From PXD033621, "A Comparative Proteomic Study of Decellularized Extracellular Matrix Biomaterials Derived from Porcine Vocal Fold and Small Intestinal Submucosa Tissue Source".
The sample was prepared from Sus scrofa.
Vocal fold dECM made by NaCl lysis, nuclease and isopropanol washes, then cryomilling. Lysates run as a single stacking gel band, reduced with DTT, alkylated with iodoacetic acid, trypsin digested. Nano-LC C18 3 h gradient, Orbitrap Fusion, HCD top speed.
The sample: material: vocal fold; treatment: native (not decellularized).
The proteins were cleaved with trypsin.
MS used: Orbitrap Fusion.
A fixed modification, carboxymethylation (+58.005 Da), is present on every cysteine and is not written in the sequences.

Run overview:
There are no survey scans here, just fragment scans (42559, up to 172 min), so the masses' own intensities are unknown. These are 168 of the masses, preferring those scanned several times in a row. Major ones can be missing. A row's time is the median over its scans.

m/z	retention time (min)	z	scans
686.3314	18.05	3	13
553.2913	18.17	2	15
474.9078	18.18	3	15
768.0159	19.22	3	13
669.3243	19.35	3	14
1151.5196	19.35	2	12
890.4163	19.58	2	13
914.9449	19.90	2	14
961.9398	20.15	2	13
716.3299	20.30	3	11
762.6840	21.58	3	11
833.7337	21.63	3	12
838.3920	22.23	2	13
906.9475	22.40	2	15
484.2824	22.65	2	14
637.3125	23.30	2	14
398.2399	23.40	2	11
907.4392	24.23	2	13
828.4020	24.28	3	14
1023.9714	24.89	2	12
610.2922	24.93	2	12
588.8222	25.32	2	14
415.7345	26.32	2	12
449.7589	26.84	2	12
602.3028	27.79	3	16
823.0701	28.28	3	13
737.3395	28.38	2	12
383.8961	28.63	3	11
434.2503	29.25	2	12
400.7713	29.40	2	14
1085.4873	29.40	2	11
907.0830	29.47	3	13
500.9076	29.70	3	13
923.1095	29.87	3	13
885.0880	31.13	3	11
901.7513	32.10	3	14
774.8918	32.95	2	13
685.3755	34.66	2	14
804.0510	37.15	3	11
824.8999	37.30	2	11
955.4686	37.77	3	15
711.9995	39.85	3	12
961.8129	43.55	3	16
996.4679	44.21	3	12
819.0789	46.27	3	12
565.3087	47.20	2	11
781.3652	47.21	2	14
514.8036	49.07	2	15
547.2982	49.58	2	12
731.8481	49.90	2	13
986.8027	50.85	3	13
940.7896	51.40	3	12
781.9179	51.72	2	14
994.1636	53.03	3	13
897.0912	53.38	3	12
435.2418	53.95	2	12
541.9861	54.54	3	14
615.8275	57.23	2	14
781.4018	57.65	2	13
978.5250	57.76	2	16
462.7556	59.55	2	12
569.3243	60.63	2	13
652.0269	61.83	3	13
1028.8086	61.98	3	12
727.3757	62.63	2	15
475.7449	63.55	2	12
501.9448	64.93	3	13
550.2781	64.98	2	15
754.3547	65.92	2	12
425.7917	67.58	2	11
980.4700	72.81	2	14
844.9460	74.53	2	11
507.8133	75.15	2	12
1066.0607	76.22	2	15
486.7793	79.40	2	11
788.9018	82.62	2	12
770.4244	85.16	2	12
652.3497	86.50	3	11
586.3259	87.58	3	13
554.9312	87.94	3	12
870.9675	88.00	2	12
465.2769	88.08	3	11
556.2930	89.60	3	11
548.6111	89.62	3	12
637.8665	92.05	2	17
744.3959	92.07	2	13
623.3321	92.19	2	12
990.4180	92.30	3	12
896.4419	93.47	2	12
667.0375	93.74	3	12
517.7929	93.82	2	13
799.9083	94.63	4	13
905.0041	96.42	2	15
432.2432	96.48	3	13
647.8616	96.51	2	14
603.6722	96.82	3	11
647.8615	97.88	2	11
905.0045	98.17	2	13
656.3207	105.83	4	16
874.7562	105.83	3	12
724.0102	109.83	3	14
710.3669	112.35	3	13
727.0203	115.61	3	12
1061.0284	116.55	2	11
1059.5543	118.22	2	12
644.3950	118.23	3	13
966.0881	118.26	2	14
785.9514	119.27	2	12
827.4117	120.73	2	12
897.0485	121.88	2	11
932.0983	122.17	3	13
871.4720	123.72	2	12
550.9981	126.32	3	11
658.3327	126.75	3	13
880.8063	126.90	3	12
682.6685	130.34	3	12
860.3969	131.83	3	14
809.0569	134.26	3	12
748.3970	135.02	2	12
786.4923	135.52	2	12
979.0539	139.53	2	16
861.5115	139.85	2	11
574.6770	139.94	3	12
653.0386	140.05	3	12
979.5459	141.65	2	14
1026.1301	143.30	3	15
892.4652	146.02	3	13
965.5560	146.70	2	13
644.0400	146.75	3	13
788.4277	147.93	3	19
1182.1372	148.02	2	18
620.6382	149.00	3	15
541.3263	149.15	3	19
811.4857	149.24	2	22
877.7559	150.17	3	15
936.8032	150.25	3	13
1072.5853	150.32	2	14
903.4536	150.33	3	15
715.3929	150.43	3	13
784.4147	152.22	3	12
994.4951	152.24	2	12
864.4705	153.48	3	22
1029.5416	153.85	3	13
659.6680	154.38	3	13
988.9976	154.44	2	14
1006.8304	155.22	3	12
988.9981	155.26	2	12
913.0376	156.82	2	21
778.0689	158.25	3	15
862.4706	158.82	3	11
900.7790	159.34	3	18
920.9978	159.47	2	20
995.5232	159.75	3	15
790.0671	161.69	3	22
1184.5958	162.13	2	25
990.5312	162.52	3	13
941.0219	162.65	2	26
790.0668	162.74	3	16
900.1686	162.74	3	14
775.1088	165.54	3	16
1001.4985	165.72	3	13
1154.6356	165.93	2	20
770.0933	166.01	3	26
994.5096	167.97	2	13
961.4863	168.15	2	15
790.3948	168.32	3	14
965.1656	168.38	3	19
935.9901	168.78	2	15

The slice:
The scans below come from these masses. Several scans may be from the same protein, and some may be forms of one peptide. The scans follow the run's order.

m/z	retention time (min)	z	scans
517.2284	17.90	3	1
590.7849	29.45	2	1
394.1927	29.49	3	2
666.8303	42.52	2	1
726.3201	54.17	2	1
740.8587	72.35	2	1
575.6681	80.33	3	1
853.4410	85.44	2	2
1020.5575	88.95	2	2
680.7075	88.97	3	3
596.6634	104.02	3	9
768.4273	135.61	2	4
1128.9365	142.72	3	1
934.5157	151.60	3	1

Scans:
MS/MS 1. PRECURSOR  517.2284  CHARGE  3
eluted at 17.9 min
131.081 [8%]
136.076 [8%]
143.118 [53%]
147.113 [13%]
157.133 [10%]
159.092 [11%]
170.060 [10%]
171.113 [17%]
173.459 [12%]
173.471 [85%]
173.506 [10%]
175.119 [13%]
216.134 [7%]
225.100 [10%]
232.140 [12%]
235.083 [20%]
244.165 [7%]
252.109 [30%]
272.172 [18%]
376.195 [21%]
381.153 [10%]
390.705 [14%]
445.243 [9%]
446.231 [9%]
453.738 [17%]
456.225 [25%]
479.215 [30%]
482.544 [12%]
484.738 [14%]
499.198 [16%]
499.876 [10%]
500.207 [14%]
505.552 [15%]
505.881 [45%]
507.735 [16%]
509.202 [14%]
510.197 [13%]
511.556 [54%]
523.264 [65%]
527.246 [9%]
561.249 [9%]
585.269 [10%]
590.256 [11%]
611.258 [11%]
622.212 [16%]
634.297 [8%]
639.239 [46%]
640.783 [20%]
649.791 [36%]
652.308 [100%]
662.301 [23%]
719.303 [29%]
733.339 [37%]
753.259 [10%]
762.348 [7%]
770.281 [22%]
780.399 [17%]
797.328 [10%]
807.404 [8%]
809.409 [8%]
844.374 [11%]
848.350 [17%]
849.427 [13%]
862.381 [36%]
Fragment matches:
- 175.119: y1
- 376.195: y3
- 523.264: y4
- 652.308: y5
- 780.399: y6
- 390.705: y6^2
- 456.225: y7^2
- 585.269: y9^2
- 649.791: y10^2
- 479.215: y11^3
- 252.109: b2
- 381.153: b3
- 510.197: b4
- 639.239: b5
- 770.281: b6
- 634.297: y5-H2O
- 640.783: y10-H2O^2
- 235.083: b2-NH3
- 622.212: b5-NH3
- 753.259: b6-NH3
- 511.556: p-NH3^3
Interpretation: NHEEEMKEFSNR (confidence 99%)
Protein: Keratin 19 (KRT19, A0A8D1DHP1) (or a close relative)

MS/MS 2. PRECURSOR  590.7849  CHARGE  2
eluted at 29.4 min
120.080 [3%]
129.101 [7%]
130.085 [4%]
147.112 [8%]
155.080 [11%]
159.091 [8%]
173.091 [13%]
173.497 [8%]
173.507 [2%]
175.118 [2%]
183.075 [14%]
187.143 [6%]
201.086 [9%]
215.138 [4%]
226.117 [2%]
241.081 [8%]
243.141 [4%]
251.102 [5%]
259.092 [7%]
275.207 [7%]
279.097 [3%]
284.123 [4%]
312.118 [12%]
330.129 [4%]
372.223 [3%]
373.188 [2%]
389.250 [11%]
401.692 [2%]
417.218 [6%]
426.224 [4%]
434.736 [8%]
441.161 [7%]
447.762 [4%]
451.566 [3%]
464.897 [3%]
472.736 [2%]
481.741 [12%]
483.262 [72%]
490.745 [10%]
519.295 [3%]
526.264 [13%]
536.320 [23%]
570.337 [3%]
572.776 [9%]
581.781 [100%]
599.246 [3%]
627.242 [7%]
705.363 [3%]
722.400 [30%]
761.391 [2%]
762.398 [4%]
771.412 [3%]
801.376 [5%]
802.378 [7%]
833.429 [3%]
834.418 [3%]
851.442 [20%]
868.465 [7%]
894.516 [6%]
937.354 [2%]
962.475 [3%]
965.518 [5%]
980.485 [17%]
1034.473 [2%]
Fragment matches:
- 147.112: y1
- 275.207: y2
- 389.250: y3
- 536.320: y4
- 722.400: y5
- 851.442: y6
- 426.224: y6^2
- 980.485: y7
- 490.745: y7^2
- 526.264: y8^2
- 201.086: b2
- 330.129: b3
- 129.101: y1-H2O
- 130.085: y1-NH3
- 372.223: y3-NH3
- 519.295: y4-NH3
- 833.429: y6-H2O
- 834.418: y6-NH3
- 417.218: y6-H2O^2
- 962.475: y7-H2O
- 481.741: y7-H2O^2
- 183.075: b2-H2O
- 312.118: b3-H2O
- 441.161: b4-H2O
- 627.242: b5-H2O
- 173.091: a2
- 581.781: p-H2O^2
- 241.081: internal EE-H2O
- 259.092: internal EE
- 120.080: imm. F
- 159.091: imm. W
Interpretation: EAEEWFNKK (confidence 99%)
Protein: Keratin 19 (KRT19, A0A8D1DHP1) (or a close relative)

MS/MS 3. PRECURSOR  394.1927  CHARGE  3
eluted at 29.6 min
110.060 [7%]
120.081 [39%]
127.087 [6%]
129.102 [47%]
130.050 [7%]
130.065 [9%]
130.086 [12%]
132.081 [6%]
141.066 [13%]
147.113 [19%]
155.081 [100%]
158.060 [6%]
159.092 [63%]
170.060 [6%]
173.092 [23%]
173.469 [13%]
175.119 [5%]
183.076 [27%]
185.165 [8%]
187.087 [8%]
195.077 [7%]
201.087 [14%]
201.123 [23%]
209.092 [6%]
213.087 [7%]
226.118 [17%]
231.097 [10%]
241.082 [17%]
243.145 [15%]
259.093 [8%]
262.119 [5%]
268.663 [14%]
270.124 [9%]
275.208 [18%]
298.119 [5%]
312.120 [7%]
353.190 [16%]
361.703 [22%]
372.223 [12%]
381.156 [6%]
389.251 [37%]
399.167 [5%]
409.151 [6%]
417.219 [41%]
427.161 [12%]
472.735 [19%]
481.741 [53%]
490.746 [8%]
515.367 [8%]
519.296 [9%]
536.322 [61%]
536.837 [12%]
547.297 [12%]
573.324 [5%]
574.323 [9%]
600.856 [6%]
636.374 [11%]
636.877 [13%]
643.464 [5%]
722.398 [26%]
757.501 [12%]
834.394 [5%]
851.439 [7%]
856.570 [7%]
The same neutral mass as scan 2, in a different charge state and at about the same time. Shared peaks include that scan's b2, y1, y2, y3, y4, y5, y6 and y7^2.
Fragment matches:
- 147.113: y1
- 275.208: y2
- 389.251: y3
- 536.322: y4
- 268.663: y4^2
- 722.398: y5
- 361.703: y5^2
- 851.439: y6
- 490.746: y7^2
- 201.087: b2
- 129.102: y1-H2O
- 130.086: y1-NH3
- 372.223: y3-NH3
- 519.296: y4-NH3
- 353.190: y5-NH3^2
- 417.219: y6-H2O^2
- 481.741: y7-H2O^2
- 183.076: b2-H2O
- 312.120: b3-H2O
- 173.092: a2
- 231.097: internal EE-CO
- 241.082: internal EE-H2O
- 243.145: internal NK
- 259.093: internal EE
- 262.119: internal FN
- 120.081: imm. F
- 159.092: imm. W
Interpretation: EAEEWFNKK (confidence 99%)
Protein: Keratin 19 (KRT19, A0A8D1DHP1) (or a close relative)

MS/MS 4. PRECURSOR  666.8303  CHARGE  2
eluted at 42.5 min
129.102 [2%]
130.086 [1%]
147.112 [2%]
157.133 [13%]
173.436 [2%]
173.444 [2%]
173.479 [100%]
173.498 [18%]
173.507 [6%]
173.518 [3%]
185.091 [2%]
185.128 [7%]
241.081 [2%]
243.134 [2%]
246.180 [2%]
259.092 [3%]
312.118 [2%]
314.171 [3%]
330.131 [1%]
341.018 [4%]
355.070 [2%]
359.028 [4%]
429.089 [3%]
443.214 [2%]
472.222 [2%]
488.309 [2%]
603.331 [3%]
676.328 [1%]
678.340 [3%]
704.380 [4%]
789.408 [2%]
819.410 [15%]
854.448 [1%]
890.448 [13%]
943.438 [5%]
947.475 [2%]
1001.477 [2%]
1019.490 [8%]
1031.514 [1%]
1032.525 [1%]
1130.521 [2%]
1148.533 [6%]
Fragment matches:
- 147.112: y1
- 246.180: y2
- 488.309: y4
- 603.331: y5
- 704.380: y6
- 819.410: y7
- 890.448: y8
- 1019.490: y9
- 1148.533: y10
- 185.128: b2
- 314.171: b3
- 443.214: b4
- 129.102: y1-H2O
- 130.086: y1-NH3
- 1001.477: y9-H2O
- 1130.521: y10-H2O
- 157.133: a2
- 312.118: internal EEA-H2O
- 330.131: internal EEA
Interpretation: ALEEAN[+0.9840]TDLEVK (confidence 99%)
Protein: Keratin 19 (KRT19, A0A8D1DHP1) (or a close relative)

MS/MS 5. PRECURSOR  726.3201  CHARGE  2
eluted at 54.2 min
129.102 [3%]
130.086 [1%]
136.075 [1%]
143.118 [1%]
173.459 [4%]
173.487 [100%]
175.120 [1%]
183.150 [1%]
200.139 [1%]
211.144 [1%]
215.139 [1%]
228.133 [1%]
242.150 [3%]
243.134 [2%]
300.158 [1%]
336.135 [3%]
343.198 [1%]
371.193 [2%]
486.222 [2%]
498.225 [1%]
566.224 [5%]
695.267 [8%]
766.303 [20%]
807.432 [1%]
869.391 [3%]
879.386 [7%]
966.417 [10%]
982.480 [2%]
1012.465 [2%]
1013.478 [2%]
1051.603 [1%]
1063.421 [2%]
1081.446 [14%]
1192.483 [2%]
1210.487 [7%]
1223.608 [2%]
Fragment matches:
- 175.120: y1
- 336.135: y2
- 566.224: y4
- 695.267: y5
- 766.303: y6
- 879.386: y7
- 966.417: y8
- 1081.446: y9
- 1210.487: y10
- 242.150: b3
- 371.193: b4
- 486.222: b5
- 1192.483: y10-H2O
- 869.391: b9-NH3
- 343.198: a4
- 215.139: internal LE-CO
- 243.134: internal LE
Interpretation: AGLEN[+0.9840]SLAETECR (confidence 99%)
Protein: Keratin 19 (KRT19, A0A8D1DHP1) (or a close relative)

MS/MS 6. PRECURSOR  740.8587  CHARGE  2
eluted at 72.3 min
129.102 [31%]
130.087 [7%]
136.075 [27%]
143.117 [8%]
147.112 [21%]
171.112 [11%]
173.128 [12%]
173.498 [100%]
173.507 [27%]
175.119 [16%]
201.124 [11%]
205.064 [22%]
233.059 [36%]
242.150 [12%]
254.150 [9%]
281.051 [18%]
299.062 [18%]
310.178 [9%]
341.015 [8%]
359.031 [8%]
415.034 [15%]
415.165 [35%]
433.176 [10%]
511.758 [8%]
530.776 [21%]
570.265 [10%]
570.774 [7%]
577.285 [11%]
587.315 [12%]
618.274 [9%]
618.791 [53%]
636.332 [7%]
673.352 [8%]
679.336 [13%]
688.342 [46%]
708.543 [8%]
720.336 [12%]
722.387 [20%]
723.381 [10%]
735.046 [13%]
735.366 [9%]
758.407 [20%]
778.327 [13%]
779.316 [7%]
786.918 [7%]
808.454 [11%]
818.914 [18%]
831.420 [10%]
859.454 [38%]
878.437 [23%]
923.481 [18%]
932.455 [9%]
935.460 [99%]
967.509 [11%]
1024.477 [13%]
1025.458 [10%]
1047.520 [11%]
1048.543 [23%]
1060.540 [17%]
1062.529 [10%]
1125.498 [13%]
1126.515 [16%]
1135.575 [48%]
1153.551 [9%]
Fragment matches:
- 147.112: y1
- 636.332: y5
- 878.437: y7
- 935.460: y8
- 1048.543: y9
- 1135.575: y10
- 233.059: b2
- 433.176: b4
- 129.102: y1-H2O
- 130.087: y1-NH3
- 415.165: b4-H2O
- 205.064: a2
Interpretation: ACISIGNQNFEVK (confidence 99%)
Protein: mitogen-activated protein kinase kinase (MAP2K6, A0A4X1SNE3)

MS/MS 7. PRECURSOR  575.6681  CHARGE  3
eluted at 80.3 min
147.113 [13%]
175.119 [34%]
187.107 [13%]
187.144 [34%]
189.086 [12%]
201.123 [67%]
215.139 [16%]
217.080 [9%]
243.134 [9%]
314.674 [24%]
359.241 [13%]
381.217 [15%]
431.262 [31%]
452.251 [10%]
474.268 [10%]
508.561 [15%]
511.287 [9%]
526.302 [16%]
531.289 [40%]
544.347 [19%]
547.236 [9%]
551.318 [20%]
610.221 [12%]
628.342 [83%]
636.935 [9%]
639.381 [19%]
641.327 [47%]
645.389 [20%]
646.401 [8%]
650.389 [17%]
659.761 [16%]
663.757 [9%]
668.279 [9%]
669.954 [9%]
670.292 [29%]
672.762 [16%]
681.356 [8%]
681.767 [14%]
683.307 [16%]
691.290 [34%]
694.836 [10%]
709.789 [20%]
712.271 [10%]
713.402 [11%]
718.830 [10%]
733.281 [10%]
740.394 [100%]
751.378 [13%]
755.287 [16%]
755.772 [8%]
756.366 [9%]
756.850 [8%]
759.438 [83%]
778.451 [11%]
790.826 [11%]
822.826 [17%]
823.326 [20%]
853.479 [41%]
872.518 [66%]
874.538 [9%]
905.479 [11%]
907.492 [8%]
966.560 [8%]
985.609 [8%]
Fragment matches:
- 147.113: y1
- 431.262: y4
- 544.347: y5
- 645.389: y6
- 759.438: y7
- 872.518: y8
- 985.609: y9
- 641.327: b6
- 740.394: b7
- 853.479: b8
- 966.560: b9
- 187.107: a2
- 511.287: internal PSNVL
Interpretation: DVKPSNVLINTLGQVK (confidence 99%)
Protein: mitogen-activated protein kinase kinase (MAP2K6, A0A4X1SNE3)
Probably mixed in: ETAETDTAEQVVASFK (3+, m/z 575.94): y4 452.251, y5 551.318, y6 650.389, y7 778.451, y8 907.492

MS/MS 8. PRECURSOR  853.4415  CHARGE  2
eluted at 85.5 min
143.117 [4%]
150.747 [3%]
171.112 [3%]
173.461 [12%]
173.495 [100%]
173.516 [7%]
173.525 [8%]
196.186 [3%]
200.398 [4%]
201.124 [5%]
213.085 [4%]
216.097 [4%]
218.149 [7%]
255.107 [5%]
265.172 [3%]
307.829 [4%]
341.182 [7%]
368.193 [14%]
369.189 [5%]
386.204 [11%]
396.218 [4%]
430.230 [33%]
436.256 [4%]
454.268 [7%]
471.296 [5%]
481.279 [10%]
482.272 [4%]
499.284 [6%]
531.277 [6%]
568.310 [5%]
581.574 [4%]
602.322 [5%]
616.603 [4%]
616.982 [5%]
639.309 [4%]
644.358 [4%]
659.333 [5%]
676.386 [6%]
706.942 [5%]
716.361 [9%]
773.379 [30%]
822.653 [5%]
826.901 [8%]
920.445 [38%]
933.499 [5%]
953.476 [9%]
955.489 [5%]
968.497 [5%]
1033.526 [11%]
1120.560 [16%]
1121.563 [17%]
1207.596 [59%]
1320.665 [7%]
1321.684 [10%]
Fragment matches:
- 218.149: y2
- 430.230: y4
- 531.277: y5
- 602.322: y6
- 659.333: y7
- 716.361: y8
- 773.379: y9
- 920.445: y10
- 1033.526: y11
- 1120.560: y12
- 1207.596: y13
- 1320.665: y14
- 171.112: b2
- 386.204: b4
- 499.284: b5
- 933.499: b9
- 201.124: y2-NH3
- 368.193: b4-H2O
- 481.279: b5-H2O
- 568.310: b6-H2O
- 143.117: a2
- 213.085: internal PD
- 216.097: internal NT
- 1121.563: y12 isotope
Interpretation: LGNTISSLFGGGATPDAK (confidence 99%)
Protein: Hypoxia up-regulated protein 1 (HYOU1, A0A8D1FU70)

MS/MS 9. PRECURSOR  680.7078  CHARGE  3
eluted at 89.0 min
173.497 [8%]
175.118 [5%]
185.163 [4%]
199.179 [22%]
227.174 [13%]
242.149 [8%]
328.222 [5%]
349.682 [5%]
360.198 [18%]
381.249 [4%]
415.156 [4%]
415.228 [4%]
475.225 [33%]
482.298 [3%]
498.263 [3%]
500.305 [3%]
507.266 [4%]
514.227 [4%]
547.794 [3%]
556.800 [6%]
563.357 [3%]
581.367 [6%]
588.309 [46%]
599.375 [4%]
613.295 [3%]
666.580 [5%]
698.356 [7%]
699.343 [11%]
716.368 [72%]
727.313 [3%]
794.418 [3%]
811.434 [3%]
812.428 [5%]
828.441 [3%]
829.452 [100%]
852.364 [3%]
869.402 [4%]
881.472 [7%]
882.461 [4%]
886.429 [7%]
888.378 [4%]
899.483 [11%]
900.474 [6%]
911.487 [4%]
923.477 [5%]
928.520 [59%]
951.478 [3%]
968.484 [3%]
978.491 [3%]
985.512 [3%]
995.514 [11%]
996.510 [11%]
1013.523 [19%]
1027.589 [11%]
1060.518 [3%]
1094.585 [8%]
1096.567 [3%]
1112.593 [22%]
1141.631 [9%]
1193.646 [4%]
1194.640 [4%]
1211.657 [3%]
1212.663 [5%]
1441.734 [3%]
Fragment matches:
- 175.118: y1
- 360.198: y3
- 475.225: y4
- 588.309: y5
- 716.368: y6
- 829.452: y7
- 415.228: y7^2
- 928.520: y8
- 1027.589: y9
- 1141.631: y10
- 1212.663: y11
- 1441.734: y13
- 227.174: b2
- 328.222: b3
- 500.305: b5
- 599.375: b6
- 828.441: b8
- 899.483: b9
- 1013.523: b10
- 1112.593: b11
- 1211.657: b12
- 698.356: y6-H2O
- 699.343: y6-NH3
- 349.682: y6-H2O^2
- 812.428: y7-NH3
- 911.487: y8-NH3
- 381.249: b4-H2O
- 482.298: b5-H2O
- 581.367: b6-H2O
- 881.472: b9-H2O
- 882.461: b9-NH3
- 995.514: b10-H2O
- 1094.585: b11-H2O
- 1193.646: b12-H2O
- 1194.640: b12-NH3
- 199.179: a2
- 242.149: internal LQ
- 415.156: internal DNAN
- 996.510: b10-H2O isotope
Interpretation: ILTATVDNANVVLQIDNAR (confidence 99%)
Protein: a variant or close relative of Keratin 19 (KRT19, A0A8D1DHP1)

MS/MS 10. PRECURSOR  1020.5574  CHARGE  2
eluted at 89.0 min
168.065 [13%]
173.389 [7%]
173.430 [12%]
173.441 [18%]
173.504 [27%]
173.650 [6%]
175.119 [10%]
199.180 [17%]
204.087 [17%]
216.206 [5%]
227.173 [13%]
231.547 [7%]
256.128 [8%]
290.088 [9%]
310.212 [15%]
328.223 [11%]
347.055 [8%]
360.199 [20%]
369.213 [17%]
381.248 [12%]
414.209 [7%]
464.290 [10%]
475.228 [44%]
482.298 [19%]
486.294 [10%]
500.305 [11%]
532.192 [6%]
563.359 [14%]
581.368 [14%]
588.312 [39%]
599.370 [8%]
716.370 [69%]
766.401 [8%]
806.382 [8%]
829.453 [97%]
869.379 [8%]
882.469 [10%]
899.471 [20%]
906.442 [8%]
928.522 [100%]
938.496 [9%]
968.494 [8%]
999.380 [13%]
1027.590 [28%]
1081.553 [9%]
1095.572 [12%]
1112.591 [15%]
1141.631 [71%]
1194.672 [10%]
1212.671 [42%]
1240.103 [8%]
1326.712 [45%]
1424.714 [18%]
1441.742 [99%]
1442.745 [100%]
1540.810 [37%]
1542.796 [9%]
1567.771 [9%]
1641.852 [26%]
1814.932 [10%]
Same neutral mass as scan 9, in a different charge state and at about the same time. The peaks in common include scan 9's y5, y6, y7, y8, y9, y10, y11 and y13.
Fragment matches:
- 175.119: y1
- 360.199: y3
- 475.228: y4
- 588.312: y5
- 716.370: y6
- 829.453: y7
- 928.522: y8
- 1027.590: y9
- 1141.631: y10
- 1212.671: y11
- 1326.712: y12
- 1441.742: y13
- 1540.810: y14
- 1641.852: y15
- 227.173: b2
- 328.223: b3
- 500.305: b5
- 599.370: b6
- 1112.591: b11
- 1194.672: y11-H2O
- 1424.714: y13-NH3
- 310.212: b3-H2O
- 381.248: b4-H2O
- 482.298: b5-H2O
- 581.368: b6-H2O
- 1095.572: b11-NH3
- 199.180: a2
- 1442.745: y13 isotope
Interpretation: ILTATVDNANVVLQIDNAR (confidence 99%)
Protein: a variant or close relative of Keratin 19 (KRT19, A0A8D1DHP1)

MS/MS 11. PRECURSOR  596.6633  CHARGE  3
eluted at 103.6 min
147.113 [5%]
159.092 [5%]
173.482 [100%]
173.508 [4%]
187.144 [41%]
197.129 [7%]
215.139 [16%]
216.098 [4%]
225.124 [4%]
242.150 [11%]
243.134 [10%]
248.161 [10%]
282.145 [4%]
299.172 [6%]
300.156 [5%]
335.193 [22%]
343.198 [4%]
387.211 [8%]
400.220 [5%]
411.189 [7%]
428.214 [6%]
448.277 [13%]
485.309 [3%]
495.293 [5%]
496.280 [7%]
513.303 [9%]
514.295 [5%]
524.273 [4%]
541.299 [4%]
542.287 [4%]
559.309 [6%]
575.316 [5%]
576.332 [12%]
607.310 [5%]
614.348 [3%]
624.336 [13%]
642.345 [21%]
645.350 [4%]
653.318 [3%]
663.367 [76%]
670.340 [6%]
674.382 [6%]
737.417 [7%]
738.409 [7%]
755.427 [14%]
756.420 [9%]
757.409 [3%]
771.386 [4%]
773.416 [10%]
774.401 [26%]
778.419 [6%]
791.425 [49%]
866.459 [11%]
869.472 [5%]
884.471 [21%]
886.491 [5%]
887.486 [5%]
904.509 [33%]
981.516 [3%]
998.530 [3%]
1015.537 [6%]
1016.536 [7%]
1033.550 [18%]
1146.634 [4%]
Fragment matches:
- 147.113: y1
- 248.161: y2
- 335.193: y3
- 448.277: y4
- 576.332: y5
- 663.367: y6
- 791.425: y7
- 904.509: y8
- 1033.550: y9
- 1146.634: y10
- 215.139: b2
- 343.198: b3
- 400.220: b4
- 513.303: b5
- 642.345: b6
- 755.427: b7
- 884.471: b8
- 159.092: y3-H2O^2
- 559.309: y5-NH3
- 645.350: y6-H2O
- 773.416: y7-H2O
- 774.401: y7-NH3
- 387.211: y7-H2O^2
- 886.491: y8-H2O
- 887.486: y8-NH3
- 1015.537: y9-H2O
- 778.419: y14-H2O^2
- 197.129: b2-H2O
- 495.293: b5-H2O
- 496.280: b5-NH3
- 624.336: b6-H2O
- 737.417: b7-H2O
- 738.409: b7-NH3
- 866.459: b8-H2O
- 187.144: a2
- 485.309: a5
- 614.348: a6
- 216.098: internal QS
- 225.124: internal LE-H2O
- 242.150: internal LQ
- 243.134: internal LE
- 282.145: internal GLE-H2O
- 299.172: internal LQG
- 300.156: internal GLE
- 428.214: internal QGLE
- 1016.536: y9-H2O isotope
Interpretation: TLQGLEIELQSQLSTK (confidence 99%)
Protein: Keratin 19 (KRT19, A0A8D1DHP1) (or a close relative)

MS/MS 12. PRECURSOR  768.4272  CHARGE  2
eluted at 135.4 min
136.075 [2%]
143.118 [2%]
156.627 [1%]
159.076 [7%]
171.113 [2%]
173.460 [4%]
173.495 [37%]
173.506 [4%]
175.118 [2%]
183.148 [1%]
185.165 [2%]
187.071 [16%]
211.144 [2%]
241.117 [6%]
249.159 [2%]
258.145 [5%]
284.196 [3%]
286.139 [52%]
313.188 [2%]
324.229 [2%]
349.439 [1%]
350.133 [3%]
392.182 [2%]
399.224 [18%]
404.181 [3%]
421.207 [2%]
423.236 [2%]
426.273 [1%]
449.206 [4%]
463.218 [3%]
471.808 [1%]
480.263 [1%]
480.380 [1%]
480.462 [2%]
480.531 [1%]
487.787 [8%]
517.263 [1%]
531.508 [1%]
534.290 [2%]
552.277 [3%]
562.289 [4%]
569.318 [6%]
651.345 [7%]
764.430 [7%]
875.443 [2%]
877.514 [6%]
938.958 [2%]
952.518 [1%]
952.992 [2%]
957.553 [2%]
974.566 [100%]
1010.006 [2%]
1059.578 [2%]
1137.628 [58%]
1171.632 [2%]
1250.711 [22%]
Fragment matches:
- 175.118: y1
- 423.236: y3
- 552.277: y4
- 651.345: y5
- 764.430: y6
- 877.514: y7
- 974.566: y8
- 487.787: y8^2
- 1137.628: y9
- 569.318: y9^2
- 1250.711: y10
- 187.071: b2
- 286.139: b3
- 399.224: b4
- 562.289: b5
- 159.076: a2
- 258.145: a3
- 534.290: a5
- 143.118: internal AV-CO
- 171.113: internal AV
- 183.148: internal PI-CO
- 211.144: internal PI
- 284.196: internal AVI
- 324.229: internal PIL
- 136.075: imm. Y
Interpretation: DAVIYPILVEFTR (confidence 99%)
Protein: Hypoxia up-regulated protein 1 (HYOU1, A0A8D1FU70)

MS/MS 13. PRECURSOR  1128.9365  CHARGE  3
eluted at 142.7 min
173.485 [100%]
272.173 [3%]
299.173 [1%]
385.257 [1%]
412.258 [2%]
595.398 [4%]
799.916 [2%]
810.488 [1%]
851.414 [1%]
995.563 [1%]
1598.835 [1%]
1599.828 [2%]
Fragment matches:
- 272.173: y2
- 385.257: y3
- 595.398: y5
- 810.488: y7
- 995.563: y9
- 1598.835: y14
- 799.916: y14^2
- 299.173: b3
- 412.258: b4
- 1599.828: y14 isotope
Interpretation: VQALIYPVLQALDFNTPSYQQNANTPILPR (confidence 90%)
Protein: Neutral cholesterol ester hydrolase 1 (A0A8D1XYH7)

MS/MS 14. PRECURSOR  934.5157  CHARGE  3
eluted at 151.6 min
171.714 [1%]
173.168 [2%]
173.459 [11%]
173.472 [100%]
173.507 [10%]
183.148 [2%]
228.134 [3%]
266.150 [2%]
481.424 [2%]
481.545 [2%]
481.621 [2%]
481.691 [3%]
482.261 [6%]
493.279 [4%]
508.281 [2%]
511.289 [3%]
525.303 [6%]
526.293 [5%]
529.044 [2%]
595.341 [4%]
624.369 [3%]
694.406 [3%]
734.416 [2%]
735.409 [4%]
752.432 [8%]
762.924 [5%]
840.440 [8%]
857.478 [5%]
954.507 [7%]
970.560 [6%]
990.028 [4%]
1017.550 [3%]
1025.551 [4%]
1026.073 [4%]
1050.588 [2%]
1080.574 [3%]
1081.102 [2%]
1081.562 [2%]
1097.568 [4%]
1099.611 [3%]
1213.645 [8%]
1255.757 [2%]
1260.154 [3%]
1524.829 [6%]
Fragment matches:
- 482.261: y4
- 595.341: y5
- 694.406: y6
- 857.478: y7
- 970.560: y8
- 1099.611: y9
- 1213.645: y10
- 1524.829: y13
- 762.924: y13^2
- 1025.551: y18^2
- 228.134: b2
- 511.289: b5
- 624.369: b6
- 752.432: b7
- 840.440: y7-NH3
- 1080.574: y19-H2O^2
- 493.279: b5-H2O
- 734.416: b7-H2O
- 735.409: b7-NH3
- 525.303: internal PSVLQ
Interpretation: LNPSVLQPILSDPTLNELYVISTFK (confidence 99%)
Protein: Thrombospondin-4 (THBS4, A0A8D1EN72)

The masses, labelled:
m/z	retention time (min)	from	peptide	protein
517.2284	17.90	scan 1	NHEEEMKEFSNR	KRT19 (or a close relative)
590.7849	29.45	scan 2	EAEEWFNKK	KRT19 (or a close relative)
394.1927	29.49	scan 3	EAEEWFNKK	KRT19 (or a close relative)
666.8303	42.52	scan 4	ALEEAN[+0.9840]TDLEVK	KRT19 (or a close relative)
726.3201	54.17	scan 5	AGLEN[+0.9840]SLAETECR	KRT19 (or a close relative)
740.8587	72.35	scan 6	ACISIGNQNFEVK	MAP2K6
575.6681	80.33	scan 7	DVKPSNVLINTLGQVK	MAP2K6
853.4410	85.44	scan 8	LGNTISSLFGGGATPDAK	HYOU1
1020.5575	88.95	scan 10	ILTATVDNANVVLQIDNAR	a variant or close relative of KRT19
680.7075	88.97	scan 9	ILTATVDNANVVLQIDNAR	a variant or close relative of KRT19
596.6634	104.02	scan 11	TLQGLEIELQSQLSTK	KRT19 (or a close relative)
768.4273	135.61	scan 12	DAVIYPILVEFTR	HYOU1
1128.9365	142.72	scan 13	VQALIYPVLQALDFNTPSYQQNANTPILPR	Neutral cholesterol ester hydrolase 1 (A0A8D1XYH7)
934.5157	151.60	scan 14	LNPSVLQPILSDPTLNELYVISTFK	THBS4

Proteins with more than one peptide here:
- Scans 1, 2, 3, 4, 5, 9, 10 and 11: 6 peptides of Keratin 19 (KRT19, A0A8D1DHP1) or of its close relatives.
- Scans 6 and 7: 2 peptides of mitogen-activated protein kinase kinase (MAP2K6, A0A4X1SNE3). These scans cover residues 65-77 and 207-222 of its 362 residues.
- Scans 8 and 12: 2 peptides of Hypoxia up-regulated protein 1 (HYOU1, A0A8D1FU70). These scans cover residues 439-451 and 577-594 of its 1055 residues.